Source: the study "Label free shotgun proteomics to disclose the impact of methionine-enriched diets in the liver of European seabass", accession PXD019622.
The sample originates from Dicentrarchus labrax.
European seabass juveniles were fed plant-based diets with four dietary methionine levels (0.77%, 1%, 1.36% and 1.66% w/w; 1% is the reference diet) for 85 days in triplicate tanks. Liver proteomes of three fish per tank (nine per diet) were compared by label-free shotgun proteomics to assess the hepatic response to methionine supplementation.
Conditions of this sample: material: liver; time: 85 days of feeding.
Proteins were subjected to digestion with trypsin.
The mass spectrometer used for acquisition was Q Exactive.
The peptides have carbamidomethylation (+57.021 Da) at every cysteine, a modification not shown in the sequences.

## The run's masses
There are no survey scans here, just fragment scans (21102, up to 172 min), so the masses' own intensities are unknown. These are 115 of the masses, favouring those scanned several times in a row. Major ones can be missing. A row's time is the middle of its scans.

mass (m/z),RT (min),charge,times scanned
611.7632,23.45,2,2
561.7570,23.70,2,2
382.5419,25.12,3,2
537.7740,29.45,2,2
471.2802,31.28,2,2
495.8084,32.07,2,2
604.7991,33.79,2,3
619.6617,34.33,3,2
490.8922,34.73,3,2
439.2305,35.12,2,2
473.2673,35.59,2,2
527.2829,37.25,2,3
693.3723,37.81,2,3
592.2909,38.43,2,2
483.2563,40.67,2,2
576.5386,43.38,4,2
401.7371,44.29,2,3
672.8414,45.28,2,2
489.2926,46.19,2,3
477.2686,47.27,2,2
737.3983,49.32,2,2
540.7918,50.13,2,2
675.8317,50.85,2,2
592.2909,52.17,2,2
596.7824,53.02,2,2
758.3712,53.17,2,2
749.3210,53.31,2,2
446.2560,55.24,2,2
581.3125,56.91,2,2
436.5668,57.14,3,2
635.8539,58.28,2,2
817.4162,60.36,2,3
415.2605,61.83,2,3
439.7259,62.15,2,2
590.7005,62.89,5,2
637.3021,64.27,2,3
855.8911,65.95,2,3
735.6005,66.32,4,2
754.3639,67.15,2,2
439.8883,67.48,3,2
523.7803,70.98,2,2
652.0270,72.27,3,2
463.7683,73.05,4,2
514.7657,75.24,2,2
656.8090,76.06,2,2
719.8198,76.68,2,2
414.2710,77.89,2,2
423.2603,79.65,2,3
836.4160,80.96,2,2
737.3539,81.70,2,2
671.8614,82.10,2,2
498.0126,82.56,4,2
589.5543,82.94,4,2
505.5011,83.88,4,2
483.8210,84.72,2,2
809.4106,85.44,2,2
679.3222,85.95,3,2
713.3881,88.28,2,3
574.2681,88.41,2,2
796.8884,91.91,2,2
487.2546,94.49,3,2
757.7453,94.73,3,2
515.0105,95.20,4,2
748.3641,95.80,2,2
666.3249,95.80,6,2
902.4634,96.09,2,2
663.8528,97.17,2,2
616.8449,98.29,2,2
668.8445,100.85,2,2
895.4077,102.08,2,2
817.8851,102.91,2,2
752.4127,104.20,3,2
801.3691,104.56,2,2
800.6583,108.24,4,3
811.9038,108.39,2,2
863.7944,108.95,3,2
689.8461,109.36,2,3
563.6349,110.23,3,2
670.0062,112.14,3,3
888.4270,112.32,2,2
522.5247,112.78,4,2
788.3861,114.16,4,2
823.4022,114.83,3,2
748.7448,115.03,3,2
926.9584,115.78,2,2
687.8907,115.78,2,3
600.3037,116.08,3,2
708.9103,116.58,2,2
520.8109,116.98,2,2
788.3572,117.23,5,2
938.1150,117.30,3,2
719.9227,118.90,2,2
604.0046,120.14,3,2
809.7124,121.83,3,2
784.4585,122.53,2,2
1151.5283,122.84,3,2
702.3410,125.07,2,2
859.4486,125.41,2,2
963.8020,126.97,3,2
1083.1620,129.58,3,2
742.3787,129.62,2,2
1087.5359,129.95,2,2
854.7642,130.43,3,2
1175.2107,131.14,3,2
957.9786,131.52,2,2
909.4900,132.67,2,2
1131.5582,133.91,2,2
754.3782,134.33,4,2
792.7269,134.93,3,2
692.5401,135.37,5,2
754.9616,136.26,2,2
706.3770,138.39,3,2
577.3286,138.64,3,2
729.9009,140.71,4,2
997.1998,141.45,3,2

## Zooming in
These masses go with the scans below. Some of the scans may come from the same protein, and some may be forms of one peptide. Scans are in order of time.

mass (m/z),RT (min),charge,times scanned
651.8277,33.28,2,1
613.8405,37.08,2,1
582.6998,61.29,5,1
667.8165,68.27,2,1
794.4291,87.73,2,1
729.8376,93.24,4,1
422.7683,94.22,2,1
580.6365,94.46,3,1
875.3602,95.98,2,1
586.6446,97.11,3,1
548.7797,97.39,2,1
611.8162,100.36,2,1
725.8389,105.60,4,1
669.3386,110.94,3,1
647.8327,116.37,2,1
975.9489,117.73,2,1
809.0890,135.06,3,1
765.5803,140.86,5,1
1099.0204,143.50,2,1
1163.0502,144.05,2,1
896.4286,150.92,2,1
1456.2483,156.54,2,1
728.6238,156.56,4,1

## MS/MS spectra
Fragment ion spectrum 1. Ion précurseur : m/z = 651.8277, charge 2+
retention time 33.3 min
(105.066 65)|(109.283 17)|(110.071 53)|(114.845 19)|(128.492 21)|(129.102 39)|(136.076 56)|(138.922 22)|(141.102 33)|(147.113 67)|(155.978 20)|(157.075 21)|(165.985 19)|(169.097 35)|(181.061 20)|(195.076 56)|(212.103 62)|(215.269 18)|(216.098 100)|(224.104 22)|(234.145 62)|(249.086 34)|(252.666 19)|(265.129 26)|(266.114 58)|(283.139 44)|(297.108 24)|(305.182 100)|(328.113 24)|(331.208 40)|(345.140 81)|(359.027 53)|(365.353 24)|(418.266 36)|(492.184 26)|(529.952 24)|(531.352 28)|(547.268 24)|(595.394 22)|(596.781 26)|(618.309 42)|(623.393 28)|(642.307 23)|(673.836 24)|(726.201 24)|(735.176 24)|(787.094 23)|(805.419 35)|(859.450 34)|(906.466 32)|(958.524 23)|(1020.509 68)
Interpreted peaks: 147.113: y1 +K, 234.145: y2 +S, 305.182: y3 +A, 418.266: y4 +I, 531.352: y5 +L, 805.419: y7 +NC, 906.466: y8 +T, 1020.509: y9 +N, 212.103: b2 +NP, 283.139: b3 +A, 129.102: y1-H2O, 195.076: b2-NH3, 265.129: b3-H2O, 266.114: b3-NH3
Match: NPANTNCLIASK
Estimated confidence: near certain
Alternatives: none found
Protein: Malate dehydrogenase (LOC127355049, A0A8C4E2L8)

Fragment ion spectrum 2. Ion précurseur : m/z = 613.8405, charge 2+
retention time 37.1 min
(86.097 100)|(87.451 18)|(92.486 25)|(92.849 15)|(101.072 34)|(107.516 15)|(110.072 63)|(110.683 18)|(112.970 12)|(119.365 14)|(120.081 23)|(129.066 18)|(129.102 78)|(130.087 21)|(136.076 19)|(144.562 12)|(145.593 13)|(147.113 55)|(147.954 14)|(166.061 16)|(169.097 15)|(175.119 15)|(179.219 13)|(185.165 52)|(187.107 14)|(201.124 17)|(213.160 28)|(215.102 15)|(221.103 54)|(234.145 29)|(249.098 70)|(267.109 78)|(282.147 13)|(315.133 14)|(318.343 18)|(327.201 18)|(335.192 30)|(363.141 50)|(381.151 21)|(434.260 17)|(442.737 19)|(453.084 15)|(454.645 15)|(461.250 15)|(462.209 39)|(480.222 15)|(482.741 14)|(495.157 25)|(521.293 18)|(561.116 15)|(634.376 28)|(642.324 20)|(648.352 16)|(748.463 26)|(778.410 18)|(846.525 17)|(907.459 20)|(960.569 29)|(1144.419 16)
Interpreted peaks: 147.113: y1 +K, 234.145: y2 +S, 335.192: y3 +T, 434.260: y4 +V, 521.293: y5 +S, 634.376: y6 +L, 846.525: y8 +VI, 960.569: y9 +N, 267.109: b2 +EH, 381.151: b3 +N, 480.222: b4 +V, 129.102: y1-H2O, 130.087: y1-NH3, 249.098: b2-H2O, 363.141: b3-H2O, 462.209: b4-H2O, 169.097: internal-SV-H2O, 185.165: internal-VI-CO, 187.107: internal-SV, 201.124: internal-LS, 213.160: internal-VI, 327.201: internal-NVI, 86.097: imm. L/I, 110.072: imm. H
Match: EHNVILSVTSK
Estimated confidence: near certain
Alternatives: none found
Protein: Tapasin (Dila-TPN, G9BBX5)

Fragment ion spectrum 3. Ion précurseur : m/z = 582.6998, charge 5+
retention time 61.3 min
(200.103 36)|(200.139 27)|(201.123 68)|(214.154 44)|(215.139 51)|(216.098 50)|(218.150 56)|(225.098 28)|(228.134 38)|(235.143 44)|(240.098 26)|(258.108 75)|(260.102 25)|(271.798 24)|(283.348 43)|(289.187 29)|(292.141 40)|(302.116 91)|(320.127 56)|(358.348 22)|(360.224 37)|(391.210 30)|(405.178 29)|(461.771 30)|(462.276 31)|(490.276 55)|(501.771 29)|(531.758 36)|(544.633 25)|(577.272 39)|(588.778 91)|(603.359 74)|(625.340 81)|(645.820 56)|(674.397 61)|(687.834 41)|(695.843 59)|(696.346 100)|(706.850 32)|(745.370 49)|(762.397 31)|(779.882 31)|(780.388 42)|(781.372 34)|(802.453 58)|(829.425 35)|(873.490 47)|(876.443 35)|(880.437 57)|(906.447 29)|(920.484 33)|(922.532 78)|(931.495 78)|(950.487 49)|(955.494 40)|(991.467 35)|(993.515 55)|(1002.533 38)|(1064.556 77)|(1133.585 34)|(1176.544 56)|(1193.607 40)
Interpreted peaks: 218.150: y2 +AK, 289.187: y3 +A, 360.224: y4 +A, 625.340: y6 +HQ, 762.397: y7 +H, 876.443: y8 +N, 991.467: y9 +D, 531.758: y10^2 +A, 1176.544: y11 +N, 588.778: y11^2, 695.843: y13^2 +TL, 745.370: y14^2 +V, 320.127: b3 +TSM, 781.372: b8, 880.437: b9 +V, 993.515: b10 +L, 1064.556: b11 +A, 200.139: y2-H2O, 201.123: y2-NH3, 302.116: b3-H2O, 292.141: internal-PGH, 391.210: internal-PGHV, 490.276: internal-PGHVV, 603.359: internal-PGHVVL
Match: TSMAPGHVVLAQEVVTLNADNHHQAAAK
Estimated confidence: near certain
Alternatives: none found
Protein: Complement component 5 (A0A8P4K0Z8)

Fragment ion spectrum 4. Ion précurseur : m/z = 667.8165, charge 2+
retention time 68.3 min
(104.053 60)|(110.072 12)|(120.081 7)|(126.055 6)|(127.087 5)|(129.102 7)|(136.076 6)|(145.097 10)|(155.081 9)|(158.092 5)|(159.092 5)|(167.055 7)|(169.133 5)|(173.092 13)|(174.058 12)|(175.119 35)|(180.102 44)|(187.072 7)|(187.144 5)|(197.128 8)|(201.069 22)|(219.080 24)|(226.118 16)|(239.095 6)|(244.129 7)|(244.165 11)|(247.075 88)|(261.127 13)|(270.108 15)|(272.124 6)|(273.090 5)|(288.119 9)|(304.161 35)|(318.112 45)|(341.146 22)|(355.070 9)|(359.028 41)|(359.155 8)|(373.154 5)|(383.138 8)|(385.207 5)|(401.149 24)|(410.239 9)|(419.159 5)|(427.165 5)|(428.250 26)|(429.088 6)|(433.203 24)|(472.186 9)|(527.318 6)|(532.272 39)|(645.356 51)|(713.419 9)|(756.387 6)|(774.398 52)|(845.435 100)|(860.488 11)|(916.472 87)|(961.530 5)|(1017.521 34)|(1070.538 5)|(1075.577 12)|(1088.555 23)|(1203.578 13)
Interpreted peaks: 175.119: y1 +R, 304.161: y2 +E, 433.203: y3 +E, 532.272: y4 +V, 645.356: y5 +L, 774.398: y6 +E, 845.435: y7 +A, 916.472: y8 +A, 1017.521: y9 +T, 1088.555: y10 +A, 1203.578: y11 +D, 247.075: b2 +MD, 318.112: b3 +A, 419.159: b4 +T, 158.092: y1-NH3, 756.387: y6-H2O, 1070.538: y10-H2O, 401.149: b4-H2O, 472.186: b5-H2O, 219.080: a2, 145.097: internal-AT-CO, 155.081: internal-AT-H2O, 173.092: internal-AT, 187.072: internal-DA, 226.118: internal-ATA-H2O, 244.129: internal-ATA, 270.108: internal-DAT-H2O, 272.124: internal-AAE, 288.119: internal-DAT, 359.155: internal-DATA, 385.207: internal-AAEL, 104.053: imm. M
Match: MDATAAELVEER
Estimated confidence: near certain
Alternatives: none found
Protein: Malate dehydrogenase (LOC127355049, A0A8C4E2L8)

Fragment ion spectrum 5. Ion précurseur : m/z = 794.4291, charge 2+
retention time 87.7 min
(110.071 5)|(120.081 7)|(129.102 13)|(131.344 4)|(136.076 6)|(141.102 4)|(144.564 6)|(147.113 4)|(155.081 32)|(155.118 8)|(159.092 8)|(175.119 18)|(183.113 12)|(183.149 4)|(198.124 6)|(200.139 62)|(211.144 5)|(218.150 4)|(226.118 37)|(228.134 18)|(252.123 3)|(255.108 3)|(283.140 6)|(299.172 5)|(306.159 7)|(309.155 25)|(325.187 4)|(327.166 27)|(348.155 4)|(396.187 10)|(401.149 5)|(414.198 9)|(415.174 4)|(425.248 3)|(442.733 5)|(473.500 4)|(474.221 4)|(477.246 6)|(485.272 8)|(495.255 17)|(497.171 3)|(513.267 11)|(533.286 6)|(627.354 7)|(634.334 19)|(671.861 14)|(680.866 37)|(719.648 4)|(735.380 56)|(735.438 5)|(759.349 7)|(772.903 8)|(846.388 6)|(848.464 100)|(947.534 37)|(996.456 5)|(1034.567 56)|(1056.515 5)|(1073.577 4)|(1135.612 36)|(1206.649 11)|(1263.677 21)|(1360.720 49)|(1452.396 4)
Interpreted peaks: 175.119: y1 +R, 306.159: y2 +M, 533.286: y4 +QV, 634.334: y5 +T, 735.380: y6 +T, 848.464: y7 +I, 947.534: y8 +V, 1034.567: y9 +S, 1135.612: y10 +T, 1206.649: y11 +A, 1263.677: y12 +G, 1360.720: y13 +P, 680.866: y13^2, 228.134: b2 +NL, 325.187: b3 +P, 671.861: y13-H2O^2, 200.139: a2, 155.081: internal-PG, 183.149: internal-LP-CO, 211.144: internal-LP, 226.118: internal-PGA, 327.166: internal-PGAT, 414.198: internal-PGATS, 513.267: internal-PGATSV
Match: NLPGATSVITTQVMR
Estimated confidence: near certain
Alternatives: none found
Protein: Plac8 onzin related protein 1 (A0A8P4KDE8)

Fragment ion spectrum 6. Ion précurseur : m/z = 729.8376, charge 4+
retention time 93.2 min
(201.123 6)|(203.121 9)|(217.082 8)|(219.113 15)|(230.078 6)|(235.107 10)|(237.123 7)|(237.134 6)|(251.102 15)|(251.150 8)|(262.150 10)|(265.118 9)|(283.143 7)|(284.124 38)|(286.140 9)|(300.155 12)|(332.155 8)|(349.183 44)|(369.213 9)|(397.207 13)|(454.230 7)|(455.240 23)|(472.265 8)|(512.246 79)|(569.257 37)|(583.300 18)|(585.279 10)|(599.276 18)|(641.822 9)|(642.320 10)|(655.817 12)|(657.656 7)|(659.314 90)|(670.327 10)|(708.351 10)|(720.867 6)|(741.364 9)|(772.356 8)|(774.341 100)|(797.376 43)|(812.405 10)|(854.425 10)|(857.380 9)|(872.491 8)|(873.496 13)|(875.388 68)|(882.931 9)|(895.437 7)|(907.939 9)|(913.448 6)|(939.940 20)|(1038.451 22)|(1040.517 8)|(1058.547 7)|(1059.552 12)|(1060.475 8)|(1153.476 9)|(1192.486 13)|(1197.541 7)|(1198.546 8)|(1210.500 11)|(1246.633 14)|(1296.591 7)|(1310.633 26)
Interpreted peaks: 262.150: y2 +SR, 349.183: y3 +S, 512.246: y4 +Y, 659.314: y5 +F, 774.341: y6 +D, 875.388: y7 +T, 1038.451: y8 +Y, 1153.476: y9 +D, 1210.500: y10 +G, 219.113: b2 +AF, 455.240: b4 +VH, 583.300: b5 +Q, 670.327: b6 +S, 741.364: b7 +A, 812.405: b8 +A, 913.448: b9 +T, 1197.541: b11 +M(ox)H, 599.276: b11^2, 1310.633: b12 +L, 655.817: b12^2, 797.376: b15^2 +PAD, 939.940: b18^2 +IGD, 332.155: y3-NH3, 857.380: y7-H2O, 1192.486: y10-H2O, 895.437: b9-H2O, 1246.633: b12-CH4SO, 217.082: internal-TD, 237.123: internal-YT-CO, 237.134: internal-VH, 251.102: internal-YS, 251.150: internal-HL, 265.118: internal-YT, 284.124: internal-PAD, 286.140: internal-DIG, 300.155: internal-ADI, 397.207: internal-LPAD, 454.230: internal-PADIG, 569.257: internal-PADIGD, 1198.546: b11 iso1
Match: AFVHQSAATM(ox)HLPADIGDYTDFYSSR
Estimated confidence: near certain
Alternatives: none found
Protein: Fumarylacetoacetase (fah, A0A8C4GL82)

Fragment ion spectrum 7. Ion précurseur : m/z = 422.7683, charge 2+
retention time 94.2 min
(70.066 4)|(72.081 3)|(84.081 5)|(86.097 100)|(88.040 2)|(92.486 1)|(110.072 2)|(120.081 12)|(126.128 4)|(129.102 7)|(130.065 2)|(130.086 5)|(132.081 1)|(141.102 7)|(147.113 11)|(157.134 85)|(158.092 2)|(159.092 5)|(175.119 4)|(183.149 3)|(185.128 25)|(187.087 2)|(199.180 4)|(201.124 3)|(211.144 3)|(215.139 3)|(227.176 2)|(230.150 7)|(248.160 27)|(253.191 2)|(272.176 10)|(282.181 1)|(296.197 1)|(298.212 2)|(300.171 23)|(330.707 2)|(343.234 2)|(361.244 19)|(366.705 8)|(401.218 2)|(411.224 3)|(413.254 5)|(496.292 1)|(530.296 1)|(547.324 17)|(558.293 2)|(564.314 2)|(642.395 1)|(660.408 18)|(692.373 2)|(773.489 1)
Interpreted peaks: 147.113: y1 +K, 248.160: y2 +T, 361.244: y3 +L, 547.324: y4 +W, 660.408: y5 +L, 330.707: y5^2, 773.489: y6 +L, 185.128: b2 +AL, 298.212: b3 +L, 129.102: y1-H2O, 130.086: y1-NH3, 230.150: y2-H2O, 343.234: y3-H2O, 530.296: y4-NH3, 642.395: y5-H2O, 157.134: a2, 199.180: internal-LL-CO, 215.139: internal-LT, 227.176: internal-LL, 272.176: internal-LW-CO, 300.171: internal-LW, 401.218: internal-WLT, 413.254: internal-LLW, 84.081: imm. K-NH3, 86.097: imm. L/I, 159.092: imm. W
Match: ALLWLTK
Estimated confidence: near certain
Alternatives: none found
Protein: Regulator of microtubule dynamics protein 1 (FAM82B, E6ZI84)

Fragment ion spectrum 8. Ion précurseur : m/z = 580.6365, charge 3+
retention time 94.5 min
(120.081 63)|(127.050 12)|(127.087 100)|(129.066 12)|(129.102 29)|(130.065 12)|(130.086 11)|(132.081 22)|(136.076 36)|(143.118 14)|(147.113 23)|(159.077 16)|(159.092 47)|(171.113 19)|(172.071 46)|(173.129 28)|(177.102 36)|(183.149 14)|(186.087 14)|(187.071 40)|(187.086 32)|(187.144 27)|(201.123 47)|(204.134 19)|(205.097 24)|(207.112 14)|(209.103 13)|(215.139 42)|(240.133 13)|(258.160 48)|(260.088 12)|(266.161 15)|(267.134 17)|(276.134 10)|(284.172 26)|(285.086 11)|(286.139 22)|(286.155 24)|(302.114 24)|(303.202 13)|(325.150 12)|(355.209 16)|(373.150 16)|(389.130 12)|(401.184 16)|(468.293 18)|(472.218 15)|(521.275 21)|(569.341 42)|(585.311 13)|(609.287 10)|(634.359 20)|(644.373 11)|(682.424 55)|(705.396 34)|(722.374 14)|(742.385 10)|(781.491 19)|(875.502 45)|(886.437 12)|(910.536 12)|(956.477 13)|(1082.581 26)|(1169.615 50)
Interpreted peaks: 147.113: y1 +K, 284.172: y2 +H, 355.209: y3 +A, 468.293: y4 +L, 569.341: y5 +T, 682.424: y6 +L, 781.491: y7 +V, 910.536: y8 +E, 1082.581: y10 +GD, 1169.615: y11 +S, 585.311: y11^2, 286.155: b2 +VW, 401.184: b3 +D, 472.218: b4 +A, 129.102: y1-H2O, 130.086: y1-NH3, 266.161: y2-H2O, 258.160: a2, 260.088: internal-SGD, 286.139: internal-DAV, 373.150: internal-WDA, 389.130: internal-SGDE, 159.092: imm. W
Match: VWDAVSGDEVLTLAHK
Estimated confidence: near certain
Alternatives: none found
Protein: Serine-threonine kinase receptor-associated protein (A0A8C4ECS0)

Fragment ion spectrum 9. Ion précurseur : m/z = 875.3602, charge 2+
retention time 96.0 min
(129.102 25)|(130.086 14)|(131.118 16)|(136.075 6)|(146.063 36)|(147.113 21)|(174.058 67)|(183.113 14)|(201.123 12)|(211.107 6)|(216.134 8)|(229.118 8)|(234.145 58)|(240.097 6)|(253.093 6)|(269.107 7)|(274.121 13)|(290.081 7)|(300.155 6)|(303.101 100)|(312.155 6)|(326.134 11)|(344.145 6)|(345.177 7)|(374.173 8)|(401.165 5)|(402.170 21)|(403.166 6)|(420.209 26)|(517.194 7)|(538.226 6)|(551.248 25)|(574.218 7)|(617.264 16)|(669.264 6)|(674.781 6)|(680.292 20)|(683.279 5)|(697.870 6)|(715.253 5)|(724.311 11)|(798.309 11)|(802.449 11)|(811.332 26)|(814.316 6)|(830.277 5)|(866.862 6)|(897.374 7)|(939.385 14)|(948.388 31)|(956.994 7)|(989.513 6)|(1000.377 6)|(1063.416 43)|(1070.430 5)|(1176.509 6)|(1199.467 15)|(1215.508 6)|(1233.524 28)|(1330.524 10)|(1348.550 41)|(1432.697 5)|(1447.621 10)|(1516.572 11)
Interpreted peaks: 147.113: y1 +K, 234.145: y2 +S, 420.209: y4 +GE, 551.248: y5 +M, 680.292: y6 +E, 811.332: y7 +M, 948.388: y8 +H, 1063.416: y9 +D, 1176.509: y10 +I, 1233.524: y11 +G, 617.264: y11^2, 1348.550: y12 +D, 674.781: y12^2, 1447.621: y13 +V, 724.311: y13^2, 174.058: b1 +(ac)-M, 303.101: b2 +E, 402.170: b3 +V, 517.194: b4 +D, 574.218: b5 +G, 939.385: b8 +IDH, 1070.430: b9 +M, 1199.467: b10 +E, 1330.524: b11 +M, 1516.572: b13 +GE, 129.102: y1-H2O, 130.086: y1-NH3, 216.134: y2-H2O, 345.177: y3-H2O, 1215.508: y11-H2O, 146.063: a1, 374.173: a3, 201.123: internal-EV-CO, 211.107: internal-EV-H2O, 229.118: internal-EV, 253.093: internal-DH, 269.107: internal-HM, 326.134: internal-EVD-H2O, 344.145: internal-EVD, 401.165: internal-EVDG
Match: (ac)-MEVDGIDHMEMGESK
Estimated confidence: near certain
Alternatives: none found
Protein: 26S proteasome regulatory subunit 8 (A0A8C4FC47)

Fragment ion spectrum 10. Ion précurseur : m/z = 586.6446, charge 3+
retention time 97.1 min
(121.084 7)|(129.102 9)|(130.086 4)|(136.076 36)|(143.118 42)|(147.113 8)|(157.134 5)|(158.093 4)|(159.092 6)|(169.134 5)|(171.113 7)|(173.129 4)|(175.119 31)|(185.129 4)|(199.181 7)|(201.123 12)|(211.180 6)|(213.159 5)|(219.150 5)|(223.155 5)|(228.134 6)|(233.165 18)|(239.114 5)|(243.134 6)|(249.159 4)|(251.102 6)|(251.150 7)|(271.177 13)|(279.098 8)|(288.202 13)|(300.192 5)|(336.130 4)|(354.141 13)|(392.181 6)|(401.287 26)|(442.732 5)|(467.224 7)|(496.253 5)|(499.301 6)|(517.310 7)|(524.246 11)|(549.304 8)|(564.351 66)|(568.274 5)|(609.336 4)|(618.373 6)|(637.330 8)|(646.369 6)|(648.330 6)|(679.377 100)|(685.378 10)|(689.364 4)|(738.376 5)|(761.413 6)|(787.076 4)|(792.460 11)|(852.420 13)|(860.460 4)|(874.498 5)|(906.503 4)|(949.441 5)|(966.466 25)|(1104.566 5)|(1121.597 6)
Interpreted peaks: 175.119: y1 +R, 288.202: y2 +I, 401.287: y3 +I, 564.351: y4 +Y, 679.377: y5 +D, 792.460: y6 +L, 906.503: y7 +N, 1121.597: y9 +TN, 171.113: b2 +GL, 524.246: b5 +DTH, 637.330: b6 +I, 738.376: b7 +T, 852.420: b8 +N, 966.466: b9 +N, 158.093: y1-NH3, 271.177: y2-NH3, 1104.566: y9-NH3, 949.441: b9-NH3, 143.118: a2, 496.253: a5, 609.336: a6, 223.155: internal-HI-CO, 228.134: internal-NL, 239.114: internal-TH, 251.102: internal-DY-CO, 251.150: internal-HI, 279.098: internal-DY, 336.130: internal-DTH-H2O, 354.141: internal-DTH, 392.181: internal-LDY, 467.224: internal-LDTH, 136.076: imm. Y
Match: GLDTHITNNLDYIIR
Estimated confidence: near certain
Alternatives: none found
Protein: Tubulin tyrosine ligase-like family, member 12 (ttll12, A0A8C4GVS1)
Probable second peptide in the scan: RTIQFVDWCPTGFK, charge 3, m/z 585.63; its peaks: 147.113: y1, 499.301: b4, 549.304: y5, 646.369: b5, 860.460: b7

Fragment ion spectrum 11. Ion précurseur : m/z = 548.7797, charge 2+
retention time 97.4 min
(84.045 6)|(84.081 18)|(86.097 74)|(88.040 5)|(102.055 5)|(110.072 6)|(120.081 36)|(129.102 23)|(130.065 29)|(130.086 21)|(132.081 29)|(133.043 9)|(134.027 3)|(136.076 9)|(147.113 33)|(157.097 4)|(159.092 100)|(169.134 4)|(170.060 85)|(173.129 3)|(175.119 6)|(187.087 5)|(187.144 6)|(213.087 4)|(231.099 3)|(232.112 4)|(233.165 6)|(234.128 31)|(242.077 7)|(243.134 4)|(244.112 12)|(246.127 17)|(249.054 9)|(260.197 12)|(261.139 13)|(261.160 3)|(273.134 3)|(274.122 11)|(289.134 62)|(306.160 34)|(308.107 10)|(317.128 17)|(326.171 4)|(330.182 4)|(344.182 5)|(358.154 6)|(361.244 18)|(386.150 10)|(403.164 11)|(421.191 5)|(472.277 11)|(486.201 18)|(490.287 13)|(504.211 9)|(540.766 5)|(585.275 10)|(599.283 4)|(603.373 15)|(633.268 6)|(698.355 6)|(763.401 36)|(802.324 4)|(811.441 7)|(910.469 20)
Interpreted peaks: 147.113: y1 +K, 260.197: y2 +I, 361.244: y3 +T, 490.287: y4 +E, 603.373: y5 +I, 763.401: y6 +C, 910.469: y7 +F, 129.102: y1-H2O, 130.086: y1-NH3, 472.277: y4-H2O, 306.160: a2, 213.087: internal-ET-H2O, 231.099: internal-ET, 243.134: internal-IE, 246.127: internal-CI-CO, 274.122: internal-CI, 308.107: internal-FC, 326.171: internal-IET-H2O, 344.182: internal-IET, 403.164: internal-CIE, 421.191: internal-FCI, 504.211: internal-CIET, 84.045: imm. E-H2O, 84.081: imm. K-NH3, 86.097: imm. L/I, 102.055: imm. E, 120.081: imm. F, 133.043: imm. C(cam), 159.092: imm. W
Match: WFCIETIK
Estimated confidence: near certain
Alternatives: none found
Protein: Cysteine-rich with EGF-like domains 2 (creld2, A0A8C4ESS8)

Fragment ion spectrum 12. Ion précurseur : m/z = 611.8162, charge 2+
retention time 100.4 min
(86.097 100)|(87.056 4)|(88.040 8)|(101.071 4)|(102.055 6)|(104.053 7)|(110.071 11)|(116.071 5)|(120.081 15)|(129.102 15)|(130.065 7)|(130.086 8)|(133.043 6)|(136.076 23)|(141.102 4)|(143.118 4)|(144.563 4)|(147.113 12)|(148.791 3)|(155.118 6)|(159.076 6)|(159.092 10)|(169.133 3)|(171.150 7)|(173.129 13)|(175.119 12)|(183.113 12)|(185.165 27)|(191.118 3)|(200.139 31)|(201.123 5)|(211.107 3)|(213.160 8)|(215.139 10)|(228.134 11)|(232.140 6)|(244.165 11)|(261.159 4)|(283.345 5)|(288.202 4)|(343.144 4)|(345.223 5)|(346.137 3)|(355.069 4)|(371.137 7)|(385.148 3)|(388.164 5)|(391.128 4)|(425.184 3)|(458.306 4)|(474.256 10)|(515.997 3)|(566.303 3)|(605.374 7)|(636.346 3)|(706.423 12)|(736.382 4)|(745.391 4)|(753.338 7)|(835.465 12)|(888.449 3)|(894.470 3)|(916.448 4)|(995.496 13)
Interpreted peaks: 175.119: y1 +R, 232.140: y2 +G, 345.223: y3 +L, 458.306: y4 +L, 605.374: y5 +F, 706.423: y6 +T, 835.465: y7 +E, 995.496: y8 +C, 228.134: b2 +NL, 388.164: b3 +C, 211.107: b2-NH3, 371.137: b3-NH3, 87.056: a1, 200.139: a2, 261.159: internal-FL, 391.128: internal-CET, 86.097: imm. L/I, 102.055: imm. E, 120.081: imm. F, 133.043: imm. C(cam)
Match: NLCETFLLGR
Estimated confidence: near certain
Alternatives: none found
Protein: a variant or close relative of Nuclear factor 7, brain (LOC127356631, A0A8C4NR55)

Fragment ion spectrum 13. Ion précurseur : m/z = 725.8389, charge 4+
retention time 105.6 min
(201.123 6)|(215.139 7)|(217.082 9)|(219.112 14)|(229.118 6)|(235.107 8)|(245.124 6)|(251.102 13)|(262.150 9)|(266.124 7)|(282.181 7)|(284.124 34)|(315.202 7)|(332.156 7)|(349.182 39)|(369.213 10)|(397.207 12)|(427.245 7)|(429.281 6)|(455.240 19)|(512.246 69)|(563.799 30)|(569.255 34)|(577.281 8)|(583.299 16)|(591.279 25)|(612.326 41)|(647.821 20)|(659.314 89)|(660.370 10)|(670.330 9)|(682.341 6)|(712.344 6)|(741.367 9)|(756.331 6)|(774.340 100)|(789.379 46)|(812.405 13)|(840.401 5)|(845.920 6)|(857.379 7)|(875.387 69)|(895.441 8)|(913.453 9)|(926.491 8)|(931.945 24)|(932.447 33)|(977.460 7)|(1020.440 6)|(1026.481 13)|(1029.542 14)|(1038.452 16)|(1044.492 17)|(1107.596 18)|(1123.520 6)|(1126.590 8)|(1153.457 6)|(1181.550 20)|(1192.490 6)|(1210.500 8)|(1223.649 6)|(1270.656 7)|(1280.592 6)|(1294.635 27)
Against scan 6, this peptide measures about 15.99 Da lighter. Shared peaks include that scan's y2, y3, y4, y5, y6, y7, y8 and y10. Moved by the same mass, divided by the ion's charge: scan 6's b11 to 1181.550, b11^2 to 591.279, b12 to 1294.635, b12^2 to 647.821, b15^2 to 789.379.
Interpreted peaks: 262.150: y2 +SR, 349.182: y3 +S, 512.246: y4 +Y, 659.314: y5 +F, 774.340: y6 +D, 875.387: y7 +T, 1038.452: y8 +Y, 1210.500: y10 +GD, 219.112: b2 +AF, 455.240: b4 +VH, 583.299: b5 +Q, 670.330: b6 +S, 741.367: b7 +A, 812.405: b8 +A, 913.453: b9 +T, 1044.492: b10 +M, 1181.550: b11 +H, 591.279: b11^2, 1294.635: b12 +L, 647.821: b12^2, 789.379: b15^2 +PAD, 845.920: b16^2 +I, 931.945: b18^2 +GD, 245.124: y2-NH3, 332.156: y3-NH3, 756.331: y6-H2O, 857.379: y7-H2O, 1020.440: y8-H2O, 1192.490: y10-H2O, 895.441: b9-H2O, 1026.481: b10-H2O, 427.245: a4, 201.123: internal-DI-CO, 217.082: internal-TD, 229.118: internal-DI, 251.102: internal-YS, 266.124: internal-HQ, 282.181: internal-LPA, 284.124: internal-PAD, 397.207: internal-LPAD, 569.255: internal-PADIGD, 932.447: b18^2 iso1
Match: AFVHQSAATMHLPADIGDYTDFYSSR
Estimated confidence: near certain
Alternatives: none found
Protein: Fumarylacetoacetase (fah, A0A8C4GL82)

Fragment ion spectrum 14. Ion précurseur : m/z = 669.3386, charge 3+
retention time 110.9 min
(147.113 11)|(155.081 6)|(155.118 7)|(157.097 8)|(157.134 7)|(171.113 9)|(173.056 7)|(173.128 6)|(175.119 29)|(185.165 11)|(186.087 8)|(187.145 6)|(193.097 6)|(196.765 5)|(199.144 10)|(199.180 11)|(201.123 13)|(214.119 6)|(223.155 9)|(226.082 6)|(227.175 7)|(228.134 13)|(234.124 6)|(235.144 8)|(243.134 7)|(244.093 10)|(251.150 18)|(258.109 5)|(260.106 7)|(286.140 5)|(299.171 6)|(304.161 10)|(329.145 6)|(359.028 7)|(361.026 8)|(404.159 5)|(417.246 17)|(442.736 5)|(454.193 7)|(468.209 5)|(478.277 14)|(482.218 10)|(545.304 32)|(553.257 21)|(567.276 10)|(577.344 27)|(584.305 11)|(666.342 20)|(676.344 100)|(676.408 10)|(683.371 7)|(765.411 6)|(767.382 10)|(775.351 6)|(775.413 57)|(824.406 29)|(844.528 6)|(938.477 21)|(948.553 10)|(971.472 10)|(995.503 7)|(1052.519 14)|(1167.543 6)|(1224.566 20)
Interpreted peaks: 175.119: y1 +R, 304.161: y2 +E, 417.246: y3 +L, 545.304: y4 +Q, 676.344: y5 +M, 775.413: y6 +V, 938.477: y7 +Y, 995.503: y8 +G, 1052.519: y9 +G, 1167.543: y10 +D, 1224.566: y11 +G, 228.134: b2 +LN, 299.171: b3 +A, 584.305: b6 +GEV, 683.371: b7 +V, 468.209: b5-NH3, 567.276: b6-NH3, 666.342: b7-NH3, 765.411: b8-NH3, 157.097: internal-VG, 173.056: internal-GD, 186.087: internal-NA, 199.144: internal-VV, 243.134: internal-LE, 258.109: internal-AGE, 260.106: internal-MQ, 286.140: internal-GEV, 329.145: internal-VGDG
Match: LNAGEVVVGDGGYVMQLER
Estimated confidence: near certain
Alternatives: none found
Protein: Hcy-binding domain-containing protein (A0A8C4NYQ9)

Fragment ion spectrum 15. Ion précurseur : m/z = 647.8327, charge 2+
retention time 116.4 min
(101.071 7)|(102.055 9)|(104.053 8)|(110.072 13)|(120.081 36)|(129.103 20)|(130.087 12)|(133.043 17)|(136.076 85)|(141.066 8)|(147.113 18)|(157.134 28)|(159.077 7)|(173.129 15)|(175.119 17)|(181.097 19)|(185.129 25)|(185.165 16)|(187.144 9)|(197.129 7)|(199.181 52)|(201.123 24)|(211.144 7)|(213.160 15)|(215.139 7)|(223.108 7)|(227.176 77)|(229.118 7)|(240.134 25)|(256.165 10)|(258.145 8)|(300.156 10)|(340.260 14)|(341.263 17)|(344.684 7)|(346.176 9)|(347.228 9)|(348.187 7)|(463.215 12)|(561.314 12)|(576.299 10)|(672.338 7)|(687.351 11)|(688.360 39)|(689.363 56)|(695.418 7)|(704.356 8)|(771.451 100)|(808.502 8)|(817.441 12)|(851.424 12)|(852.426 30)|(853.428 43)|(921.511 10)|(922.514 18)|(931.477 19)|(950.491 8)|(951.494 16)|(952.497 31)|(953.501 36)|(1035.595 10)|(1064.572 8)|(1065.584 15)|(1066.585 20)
Interpreted peaks: 175.119: y1 +R, 561.314: y4 +SLW, 771.451: y6 +PL, 931.477: y7 +C, 201.123: b2 +LS, 346.176: b3-H2O, 173.129: a2, 133.043: imm. C(cam), 136.076: imm. Y
Match: LSYCPLSLWR
Estimated confidence: near certain
Alternatives: none found
Protein: CLPTM1 regulator of GABA type A receptor forward trafficking (clptm1, A0A8P4GFA2)

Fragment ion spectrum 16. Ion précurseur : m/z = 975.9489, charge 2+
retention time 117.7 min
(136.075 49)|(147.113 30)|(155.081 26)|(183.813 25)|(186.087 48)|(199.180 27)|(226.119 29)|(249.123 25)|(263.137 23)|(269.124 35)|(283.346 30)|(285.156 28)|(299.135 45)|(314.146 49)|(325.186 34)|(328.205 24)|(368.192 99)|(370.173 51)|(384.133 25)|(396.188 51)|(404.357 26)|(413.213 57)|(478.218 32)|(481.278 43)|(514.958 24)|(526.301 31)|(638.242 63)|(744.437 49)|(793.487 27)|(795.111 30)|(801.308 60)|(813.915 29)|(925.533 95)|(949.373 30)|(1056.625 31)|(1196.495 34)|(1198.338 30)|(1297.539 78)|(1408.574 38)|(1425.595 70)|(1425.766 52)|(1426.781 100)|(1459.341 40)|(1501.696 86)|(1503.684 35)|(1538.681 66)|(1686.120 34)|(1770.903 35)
Interpreted peaks: 147.113: y1 +K, 478.218: y4 +SED, 638.242: y5 +C, 801.308: y6 +Y, 1196.495: y9 +FTF, 1297.539: y10 +T, 1425.595: y11 +Q, 1538.681: y12 +L, 314.146: b4, 413.213: b5 +V, 526.301: b6 +L, 1408.574: y11-NH3, 396.188: b5-NH3, 285.156: internal-ANV, 136.075: imm. Y
Match: AGANVLQTFTFYCSEDK
Estimated confidence: near certain
Alternatives: none found
Protein: Hcy-binding domain-containing protein (A0A8C4NYQ9)

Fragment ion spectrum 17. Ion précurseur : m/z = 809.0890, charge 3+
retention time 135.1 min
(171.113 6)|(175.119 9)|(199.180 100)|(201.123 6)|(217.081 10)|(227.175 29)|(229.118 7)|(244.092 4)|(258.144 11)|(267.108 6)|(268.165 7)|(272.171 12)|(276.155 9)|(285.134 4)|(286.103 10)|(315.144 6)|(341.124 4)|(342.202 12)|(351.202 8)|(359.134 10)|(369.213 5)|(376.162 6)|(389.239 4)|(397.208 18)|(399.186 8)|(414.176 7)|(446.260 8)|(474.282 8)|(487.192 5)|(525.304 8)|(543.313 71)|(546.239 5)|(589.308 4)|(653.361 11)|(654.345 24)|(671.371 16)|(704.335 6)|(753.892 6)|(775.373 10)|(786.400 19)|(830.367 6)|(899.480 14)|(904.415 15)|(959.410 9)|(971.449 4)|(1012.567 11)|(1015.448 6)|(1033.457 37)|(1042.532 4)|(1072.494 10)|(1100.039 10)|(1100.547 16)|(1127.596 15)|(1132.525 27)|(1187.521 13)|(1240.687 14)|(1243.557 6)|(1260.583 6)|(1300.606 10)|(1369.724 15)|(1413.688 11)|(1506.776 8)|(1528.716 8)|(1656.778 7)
Interpreted peaks: 276.155: y2 +EK, 389.239: y3 +L, 446.260: y4 +G, 543.313: y5 +P, 671.371: y6 +Q, 786.400: y7 +D, 899.480: y8 +L, 1012.567: y9 +L, 1127.596: y10 +D, 1240.687: y11 +L, 1369.724: y12 +E, 1506.776: y13 +H, 753.892: y13^2, 1042.532: y18^2, 1100.039: y19^2 +D, 227.175: b2 +LL, 342.202: b3 +D, 1413.688: b12, 258.144: y2-H2O, 525.304: y5-H2O, 653.361: y6-H2O, 654.345: y6-NH3, 199.180: a2, 171.113: internal-GL, 201.123: internal-SI, 217.081: internal-DT, 229.118: internal-LD, 244.092: internal-DQ, 267.108: internal-HE, 268.165: internal-PGL, 285.134: internal-FH, 397.208: internal-PGLE, 414.176: internal-EFH, 1100.547: y19^2 iso1
Match: LLDTSIEFHELDLLDQPGLEK
Estimated confidence: near certain
Alternatives: none found
Protein: UDP-glucose 4-epimerase (zbtb8a, A0A8C4DCH4)

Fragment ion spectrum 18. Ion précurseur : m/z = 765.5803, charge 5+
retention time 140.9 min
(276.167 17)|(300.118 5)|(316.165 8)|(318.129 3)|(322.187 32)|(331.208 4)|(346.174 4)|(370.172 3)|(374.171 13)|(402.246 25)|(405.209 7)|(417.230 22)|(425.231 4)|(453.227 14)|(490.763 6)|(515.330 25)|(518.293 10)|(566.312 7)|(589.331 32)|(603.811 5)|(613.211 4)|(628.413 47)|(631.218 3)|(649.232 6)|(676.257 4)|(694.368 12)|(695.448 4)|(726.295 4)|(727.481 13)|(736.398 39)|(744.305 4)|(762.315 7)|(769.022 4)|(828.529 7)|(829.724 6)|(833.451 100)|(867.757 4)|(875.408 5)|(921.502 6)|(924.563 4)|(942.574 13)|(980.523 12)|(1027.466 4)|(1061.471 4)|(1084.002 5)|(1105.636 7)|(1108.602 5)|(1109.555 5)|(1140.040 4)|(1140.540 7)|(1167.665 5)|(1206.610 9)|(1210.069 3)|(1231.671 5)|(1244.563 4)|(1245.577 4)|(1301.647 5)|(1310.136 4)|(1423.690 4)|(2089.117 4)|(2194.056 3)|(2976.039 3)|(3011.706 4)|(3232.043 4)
Interpreted peaks: 276.167: y2 +TR, 405.209: y3 +E, 518.293: y4 +L, 589.331: y5 +A, 736.398: y6 +F, 833.451: y7 +P, 417.230: y7^2, 980.523: y8 +F, 490.763: y8^2, 1109.555: y9 +E, 1206.610: y10 +P, 603.811: y10^2, 322.187: b3 +AHL, 453.227: b4 +M, 566.312: b5 +I, 694.368: b6 +Q, 1108.602: b10, 769.022: b20^3, 425.231: a4, 316.165: internal-PFA, 374.171: internal-PEF
Match: AHLMIQPLGFHTPECNHTGYLSLPEFPFALETR
Estimated confidence: very likely
Alternatives: none found
Protein: a variant or close relative of Hcy-binding domain-containing protein (A0A8C4NYQ9)
Probable second peptide in the scan: STESDEIIEGEYNTVLIAVGR, charge 3, m/z 765.72; its peaks: 318.129: b3, 331.208: y3, 402.246: y4, 515.330: y5, 628.413: y6, 649.232: b6, 727.481: y7, 762.315: b7, 828.529: y8, 942.574: y9, 1105.636: y10

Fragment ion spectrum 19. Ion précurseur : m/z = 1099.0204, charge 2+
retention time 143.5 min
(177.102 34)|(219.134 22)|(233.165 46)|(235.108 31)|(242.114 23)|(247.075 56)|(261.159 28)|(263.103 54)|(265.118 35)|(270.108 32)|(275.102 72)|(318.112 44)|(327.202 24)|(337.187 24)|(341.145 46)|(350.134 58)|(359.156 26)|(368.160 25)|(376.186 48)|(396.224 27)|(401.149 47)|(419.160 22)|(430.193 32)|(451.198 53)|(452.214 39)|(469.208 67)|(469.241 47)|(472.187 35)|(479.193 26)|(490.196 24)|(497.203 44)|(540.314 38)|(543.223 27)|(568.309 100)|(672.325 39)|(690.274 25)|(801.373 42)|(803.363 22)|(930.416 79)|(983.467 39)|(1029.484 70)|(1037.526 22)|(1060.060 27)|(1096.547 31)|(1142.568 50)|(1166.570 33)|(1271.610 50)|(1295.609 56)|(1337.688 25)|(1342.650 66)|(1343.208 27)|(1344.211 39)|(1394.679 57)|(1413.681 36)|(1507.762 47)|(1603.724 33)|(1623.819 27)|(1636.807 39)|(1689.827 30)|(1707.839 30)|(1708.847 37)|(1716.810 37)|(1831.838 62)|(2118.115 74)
Compared with scan 4, this peptide measures about 862.41 Da heavier. The peaks in common include that scan's b2, b3 and b4. Moved by the same mass: that scan's y1 to 1037.526 (y9 here), y2 to 1166.570 (y10 here), y3 to 1295.609 (y11 here), y4 to 1394.679 (y12 here), y5 to 1507.762 (y13 here).
Interpreted peaks: 219.134: y2 +LS, 1037.526: y9, 1166.570: y10 +E, 1295.609: y11 +E, 1394.679: y12 +V, 1507.762: y13 +L, 1636.807: y14 +E, 1707.839: y15 +A, 247.075: b2 +MD, 318.112: b3 +A, 419.160: b4 +T, 490.196: b5 +A, 690.274: b7 +AE, 803.363: b8 +L, 1603.724: b15, 1716.810: b16 +L, 1831.838: b17 +D, 1689.827: y15-H2O, 401.149: b4-H2O, 472.187: b5-H2O, 543.223: b6-H2O, 359.156: internal-DATA, 376.186: internal-LDF, 1708.847: y15 iso1
Match: MDATAAELVEERDTALDFLS
Estimated confidence: near certain
Alternatives: none found
Protein: Malate dehydrogenase (LOC127355049, A0A8C4E2L8)

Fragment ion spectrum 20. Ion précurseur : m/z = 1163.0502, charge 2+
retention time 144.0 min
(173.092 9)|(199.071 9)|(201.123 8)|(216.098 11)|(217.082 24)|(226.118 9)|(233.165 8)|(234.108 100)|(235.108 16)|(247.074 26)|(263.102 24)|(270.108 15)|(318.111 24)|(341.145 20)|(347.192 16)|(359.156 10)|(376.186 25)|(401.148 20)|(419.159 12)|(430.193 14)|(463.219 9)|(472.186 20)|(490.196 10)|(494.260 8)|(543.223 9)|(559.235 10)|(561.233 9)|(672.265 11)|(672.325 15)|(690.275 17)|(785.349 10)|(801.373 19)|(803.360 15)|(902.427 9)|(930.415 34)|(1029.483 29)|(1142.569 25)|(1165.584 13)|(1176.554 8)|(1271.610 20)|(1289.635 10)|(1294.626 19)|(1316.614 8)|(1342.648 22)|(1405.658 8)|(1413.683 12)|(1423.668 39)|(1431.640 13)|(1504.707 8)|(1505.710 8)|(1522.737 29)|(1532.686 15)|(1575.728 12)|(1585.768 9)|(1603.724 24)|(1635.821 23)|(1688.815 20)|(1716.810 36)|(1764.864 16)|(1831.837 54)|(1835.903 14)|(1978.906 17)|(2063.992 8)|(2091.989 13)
Compared with scan 19, the neutral mass is about 128.06 Da heavier. The peaks in common include that scan's b3, b4, b5, b7, b8, b15, b16 and b17. Shifted by that mass: that scan's y2 to 347.192 (y3 here), y9 to 1165.584 (y10 here), y10 to 1294.626 (y11 here), y11 to 1423.668 (y12 here), y12 to 1522.737 (y13 here).
Interpreted peaks: 234.108: y2 +SQ, 347.192: y3 +L, 494.260: y4 +F, 1165.584: y10, 1294.626: y11 +E, 1423.668: y12 +E, 1522.737: y13 +V, 1635.821: y14 +L, 1764.864: y15 +E, 1835.903: y16 +A, 247.074: b2 +MD, 318.111: b3 +A, 419.159: b4 +T, 490.196: b5 +A, 561.233: b6 +A, 690.275: b7 +E, 803.360: b8 +L, 902.427: b9 +V, 1316.614: b12 +EER, 1431.640: b13 +D, 1532.686: b14 +T, 1603.724: b15 +A, 1716.810: b16 +L, 1831.837: b17 +D, 1978.906: b18 +F, 2091.989: b19 +L, 216.098: y2-H2O, 217.082: y2-NH3, 1405.658: y12-H2O, 1505.710: y13-NH3, 401.148: b4-H2O, 472.186: b5-H2O, 543.223: b6-H2O, 672.265: b7-H2O, 785.349: b8-H2O, 1575.728: a15, 1688.815: a16, 2063.992: a19, 173.092: internal-AT, 201.123: internal-LS, 235.108: internal-DF-CO, 263.102: internal-DF, 359.156: internal-DATA, 376.186: internal-LDF, 463.219: internal-DFLS
Match: MDATAAELVEERDTALDFLSQ
Estimated confidence: near certain
Alternatives: none found
Protein: Malate dehydrogenase (LOC127355049, A0A8C4E2L8)

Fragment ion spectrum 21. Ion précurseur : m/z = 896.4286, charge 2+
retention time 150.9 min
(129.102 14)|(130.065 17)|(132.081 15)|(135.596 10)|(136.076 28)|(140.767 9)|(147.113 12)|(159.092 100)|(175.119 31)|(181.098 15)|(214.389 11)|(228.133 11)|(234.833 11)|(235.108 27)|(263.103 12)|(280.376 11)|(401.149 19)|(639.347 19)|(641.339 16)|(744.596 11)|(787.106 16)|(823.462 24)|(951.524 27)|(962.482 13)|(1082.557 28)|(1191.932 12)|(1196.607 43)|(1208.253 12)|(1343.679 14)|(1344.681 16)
Interpreted peaks: 175.119: y1 +R, 639.347: y5, 823.462: y7 +AL, 951.524: y8 +Q, 1082.557: y9 +M, 1196.607: y10 +N, 1343.679: y11 +F, 263.103: b2 +DF, 235.108: a2, 136.076: imm. Y, 159.092: imm. W, 1344.681: y11 iso1
Match: DFWFNMQALTSYLR
Estimated confidence: near certain
Alternatives: none found
Protein: F-BAR domain only protein 2 (fcho2, A0A8P4GQS4)

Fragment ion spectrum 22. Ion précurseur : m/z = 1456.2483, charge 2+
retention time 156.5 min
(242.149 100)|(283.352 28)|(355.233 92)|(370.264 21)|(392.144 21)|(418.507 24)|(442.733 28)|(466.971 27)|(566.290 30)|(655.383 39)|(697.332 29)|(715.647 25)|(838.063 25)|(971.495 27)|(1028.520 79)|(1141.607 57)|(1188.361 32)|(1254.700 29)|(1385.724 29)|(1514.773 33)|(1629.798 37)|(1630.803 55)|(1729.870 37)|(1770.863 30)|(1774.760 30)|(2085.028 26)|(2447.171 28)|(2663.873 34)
Interpreted peaks: 655.383: y5, 971.495: y9, 1028.520: y10 +G, 1141.607: y11 +I, 1254.700: y12 +I, 1385.724: y13 +M, 1514.773: y14 +E, 1629.798: y15 +D, 2085.028: y19, 242.149: b2 +IQ, 355.233: b3 +L, 1770.863: b15, 1630.803: y15 iso1
Match: IQLINNMLDQVDEMIIGGGMAFTFLK
Estimated confidence: very likely
Alternatives: none found
Protein: Phosphoglycerate kinase (pgk1, A0A8C4IFY6)

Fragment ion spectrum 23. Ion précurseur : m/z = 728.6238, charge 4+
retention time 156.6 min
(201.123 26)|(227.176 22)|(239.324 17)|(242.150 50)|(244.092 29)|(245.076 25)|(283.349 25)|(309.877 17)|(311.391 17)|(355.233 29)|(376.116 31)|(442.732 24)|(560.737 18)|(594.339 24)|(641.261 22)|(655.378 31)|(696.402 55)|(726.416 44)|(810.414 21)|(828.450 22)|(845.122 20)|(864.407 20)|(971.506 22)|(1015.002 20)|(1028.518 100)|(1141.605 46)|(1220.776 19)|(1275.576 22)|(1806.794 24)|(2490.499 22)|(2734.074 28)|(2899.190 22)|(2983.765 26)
Same neutral mass as scan 22, in a different charge state and at about the same time. Shared peaks include that scan's b2, b3, y5, y9, y10 and y11.
Interpreted peaks: 655.378: y5, 726.416: y6 +A, 971.506: y9 +GGM, 1028.518: y10 +G, 1141.605: y11 +I, 242.150: b2 +IQ, 355.233: b3 +L, 696.402: b6 +INN, 810.414: b7-NH3, 227.176: internal-LI, 244.092: internal-DQ, 245.076: internal-DE, 376.116: internal-DEM
Match: IQLINNMLDQVDEMIIGGGMAFTFLK
Estimated confidence: very likely
Alternatives: none found
Protein: Phosphoglycerate kinase (pgk1, A0A8C4IFY6)

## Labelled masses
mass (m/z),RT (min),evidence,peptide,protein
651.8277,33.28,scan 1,NPANTNCLIASK,Malate dehydrogenase (A0A8C4E2L8)
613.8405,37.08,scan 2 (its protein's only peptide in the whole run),EHNVILSVTSK,Dila-TPN (rests on one peptide)
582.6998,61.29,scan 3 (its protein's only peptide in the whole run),TSMAPGHVVLAQEVVTLNADNHHQAAAK,Complement component 5 (A0A8P4K0Z8) (rests on one peptide)
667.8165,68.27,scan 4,MDATAAELVEER,Malate dehydrogenase (A0A8C4E2L8)
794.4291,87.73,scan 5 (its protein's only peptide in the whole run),NLPGATSVITTQVMR,Plac8 onzin related protein 1 (A0A8P4KDE8) (rests on one peptide)
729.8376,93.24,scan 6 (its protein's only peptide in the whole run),AFVHQSAATM(ox)HLPADIGDYTDFYSSR,fah (rests on one peptide)
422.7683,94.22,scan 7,ALLWLTK,FAM82B
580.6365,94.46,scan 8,VWDAVSGDEVLTLAHK,Serine-threonine kinase receptor-associated protein (A0A8C4ECS0)
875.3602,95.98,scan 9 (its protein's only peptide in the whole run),(ac)-MEVDGIDHMEMGESK,26S proteasome regulatory subunit 8 (A0A8C4FC47) (rests on one peptide)
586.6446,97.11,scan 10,GLDTHITNNLDYIIR,ttll12
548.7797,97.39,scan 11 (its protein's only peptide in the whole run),WFCIETIK,creld2 (rests on one peptide)
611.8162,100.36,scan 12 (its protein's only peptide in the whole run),NLCETFLLGR,"a variant or close relative of Nuclear factor 7, brain (A0A8C4NR55) (rests on one peptide)"
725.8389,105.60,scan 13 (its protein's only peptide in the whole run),AFVHQSAATMHLPADIGDYTDFYSSR,fah (rests on one peptide)
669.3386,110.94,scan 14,LNAGEVVVGDGGYVMQLER,Hcy-binding domain-containing protein (A0A8C4NYQ9)
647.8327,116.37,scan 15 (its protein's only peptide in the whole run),LSYCPLSLWR,clptm1 (rests on one peptide)
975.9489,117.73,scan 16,AGANVLQTFTFYCSEDK,Hcy-binding domain-containing protein (A0A8C4NYQ9)
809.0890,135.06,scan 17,LLDTSIEFHELDLLDQPGLEK,zbtb8a
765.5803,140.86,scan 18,AHLMIQPLGFHTPECNHTGYLSLPEFPFALETR,a variant or close relative of Hcy-binding domain-containing protein (A0A8C4NYQ9)
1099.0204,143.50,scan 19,MDATAAELVEERDTALDFLS,Malate dehydrogenase (A0A8C4E2L8)
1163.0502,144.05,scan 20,MDATAAELVEERDTALDFLSQ,Malate dehydrogenase (A0A8C4E2L8)
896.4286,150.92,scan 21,DFWFNMQALTSYLR,fcho2
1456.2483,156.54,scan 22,IQLINNMLDQVDEMIIGGGMAFTFLK,pgk1
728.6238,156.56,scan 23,IQLINNMLDQVDEMIIGGGMAFTFLK,pgk1

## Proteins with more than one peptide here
- Scans 1, 4, 19 and 20: 4 peptides of Malate dehydrogenase (LOC127355049, A0A8C4E2L8). These scans cover residues 149-160 and 331-351 of its 351 residues.
- Scans 14, 16 and 18: 3 peptides of Hcy-binding domain-containing protein (A0A8C4NYQ9) or of its close relatives.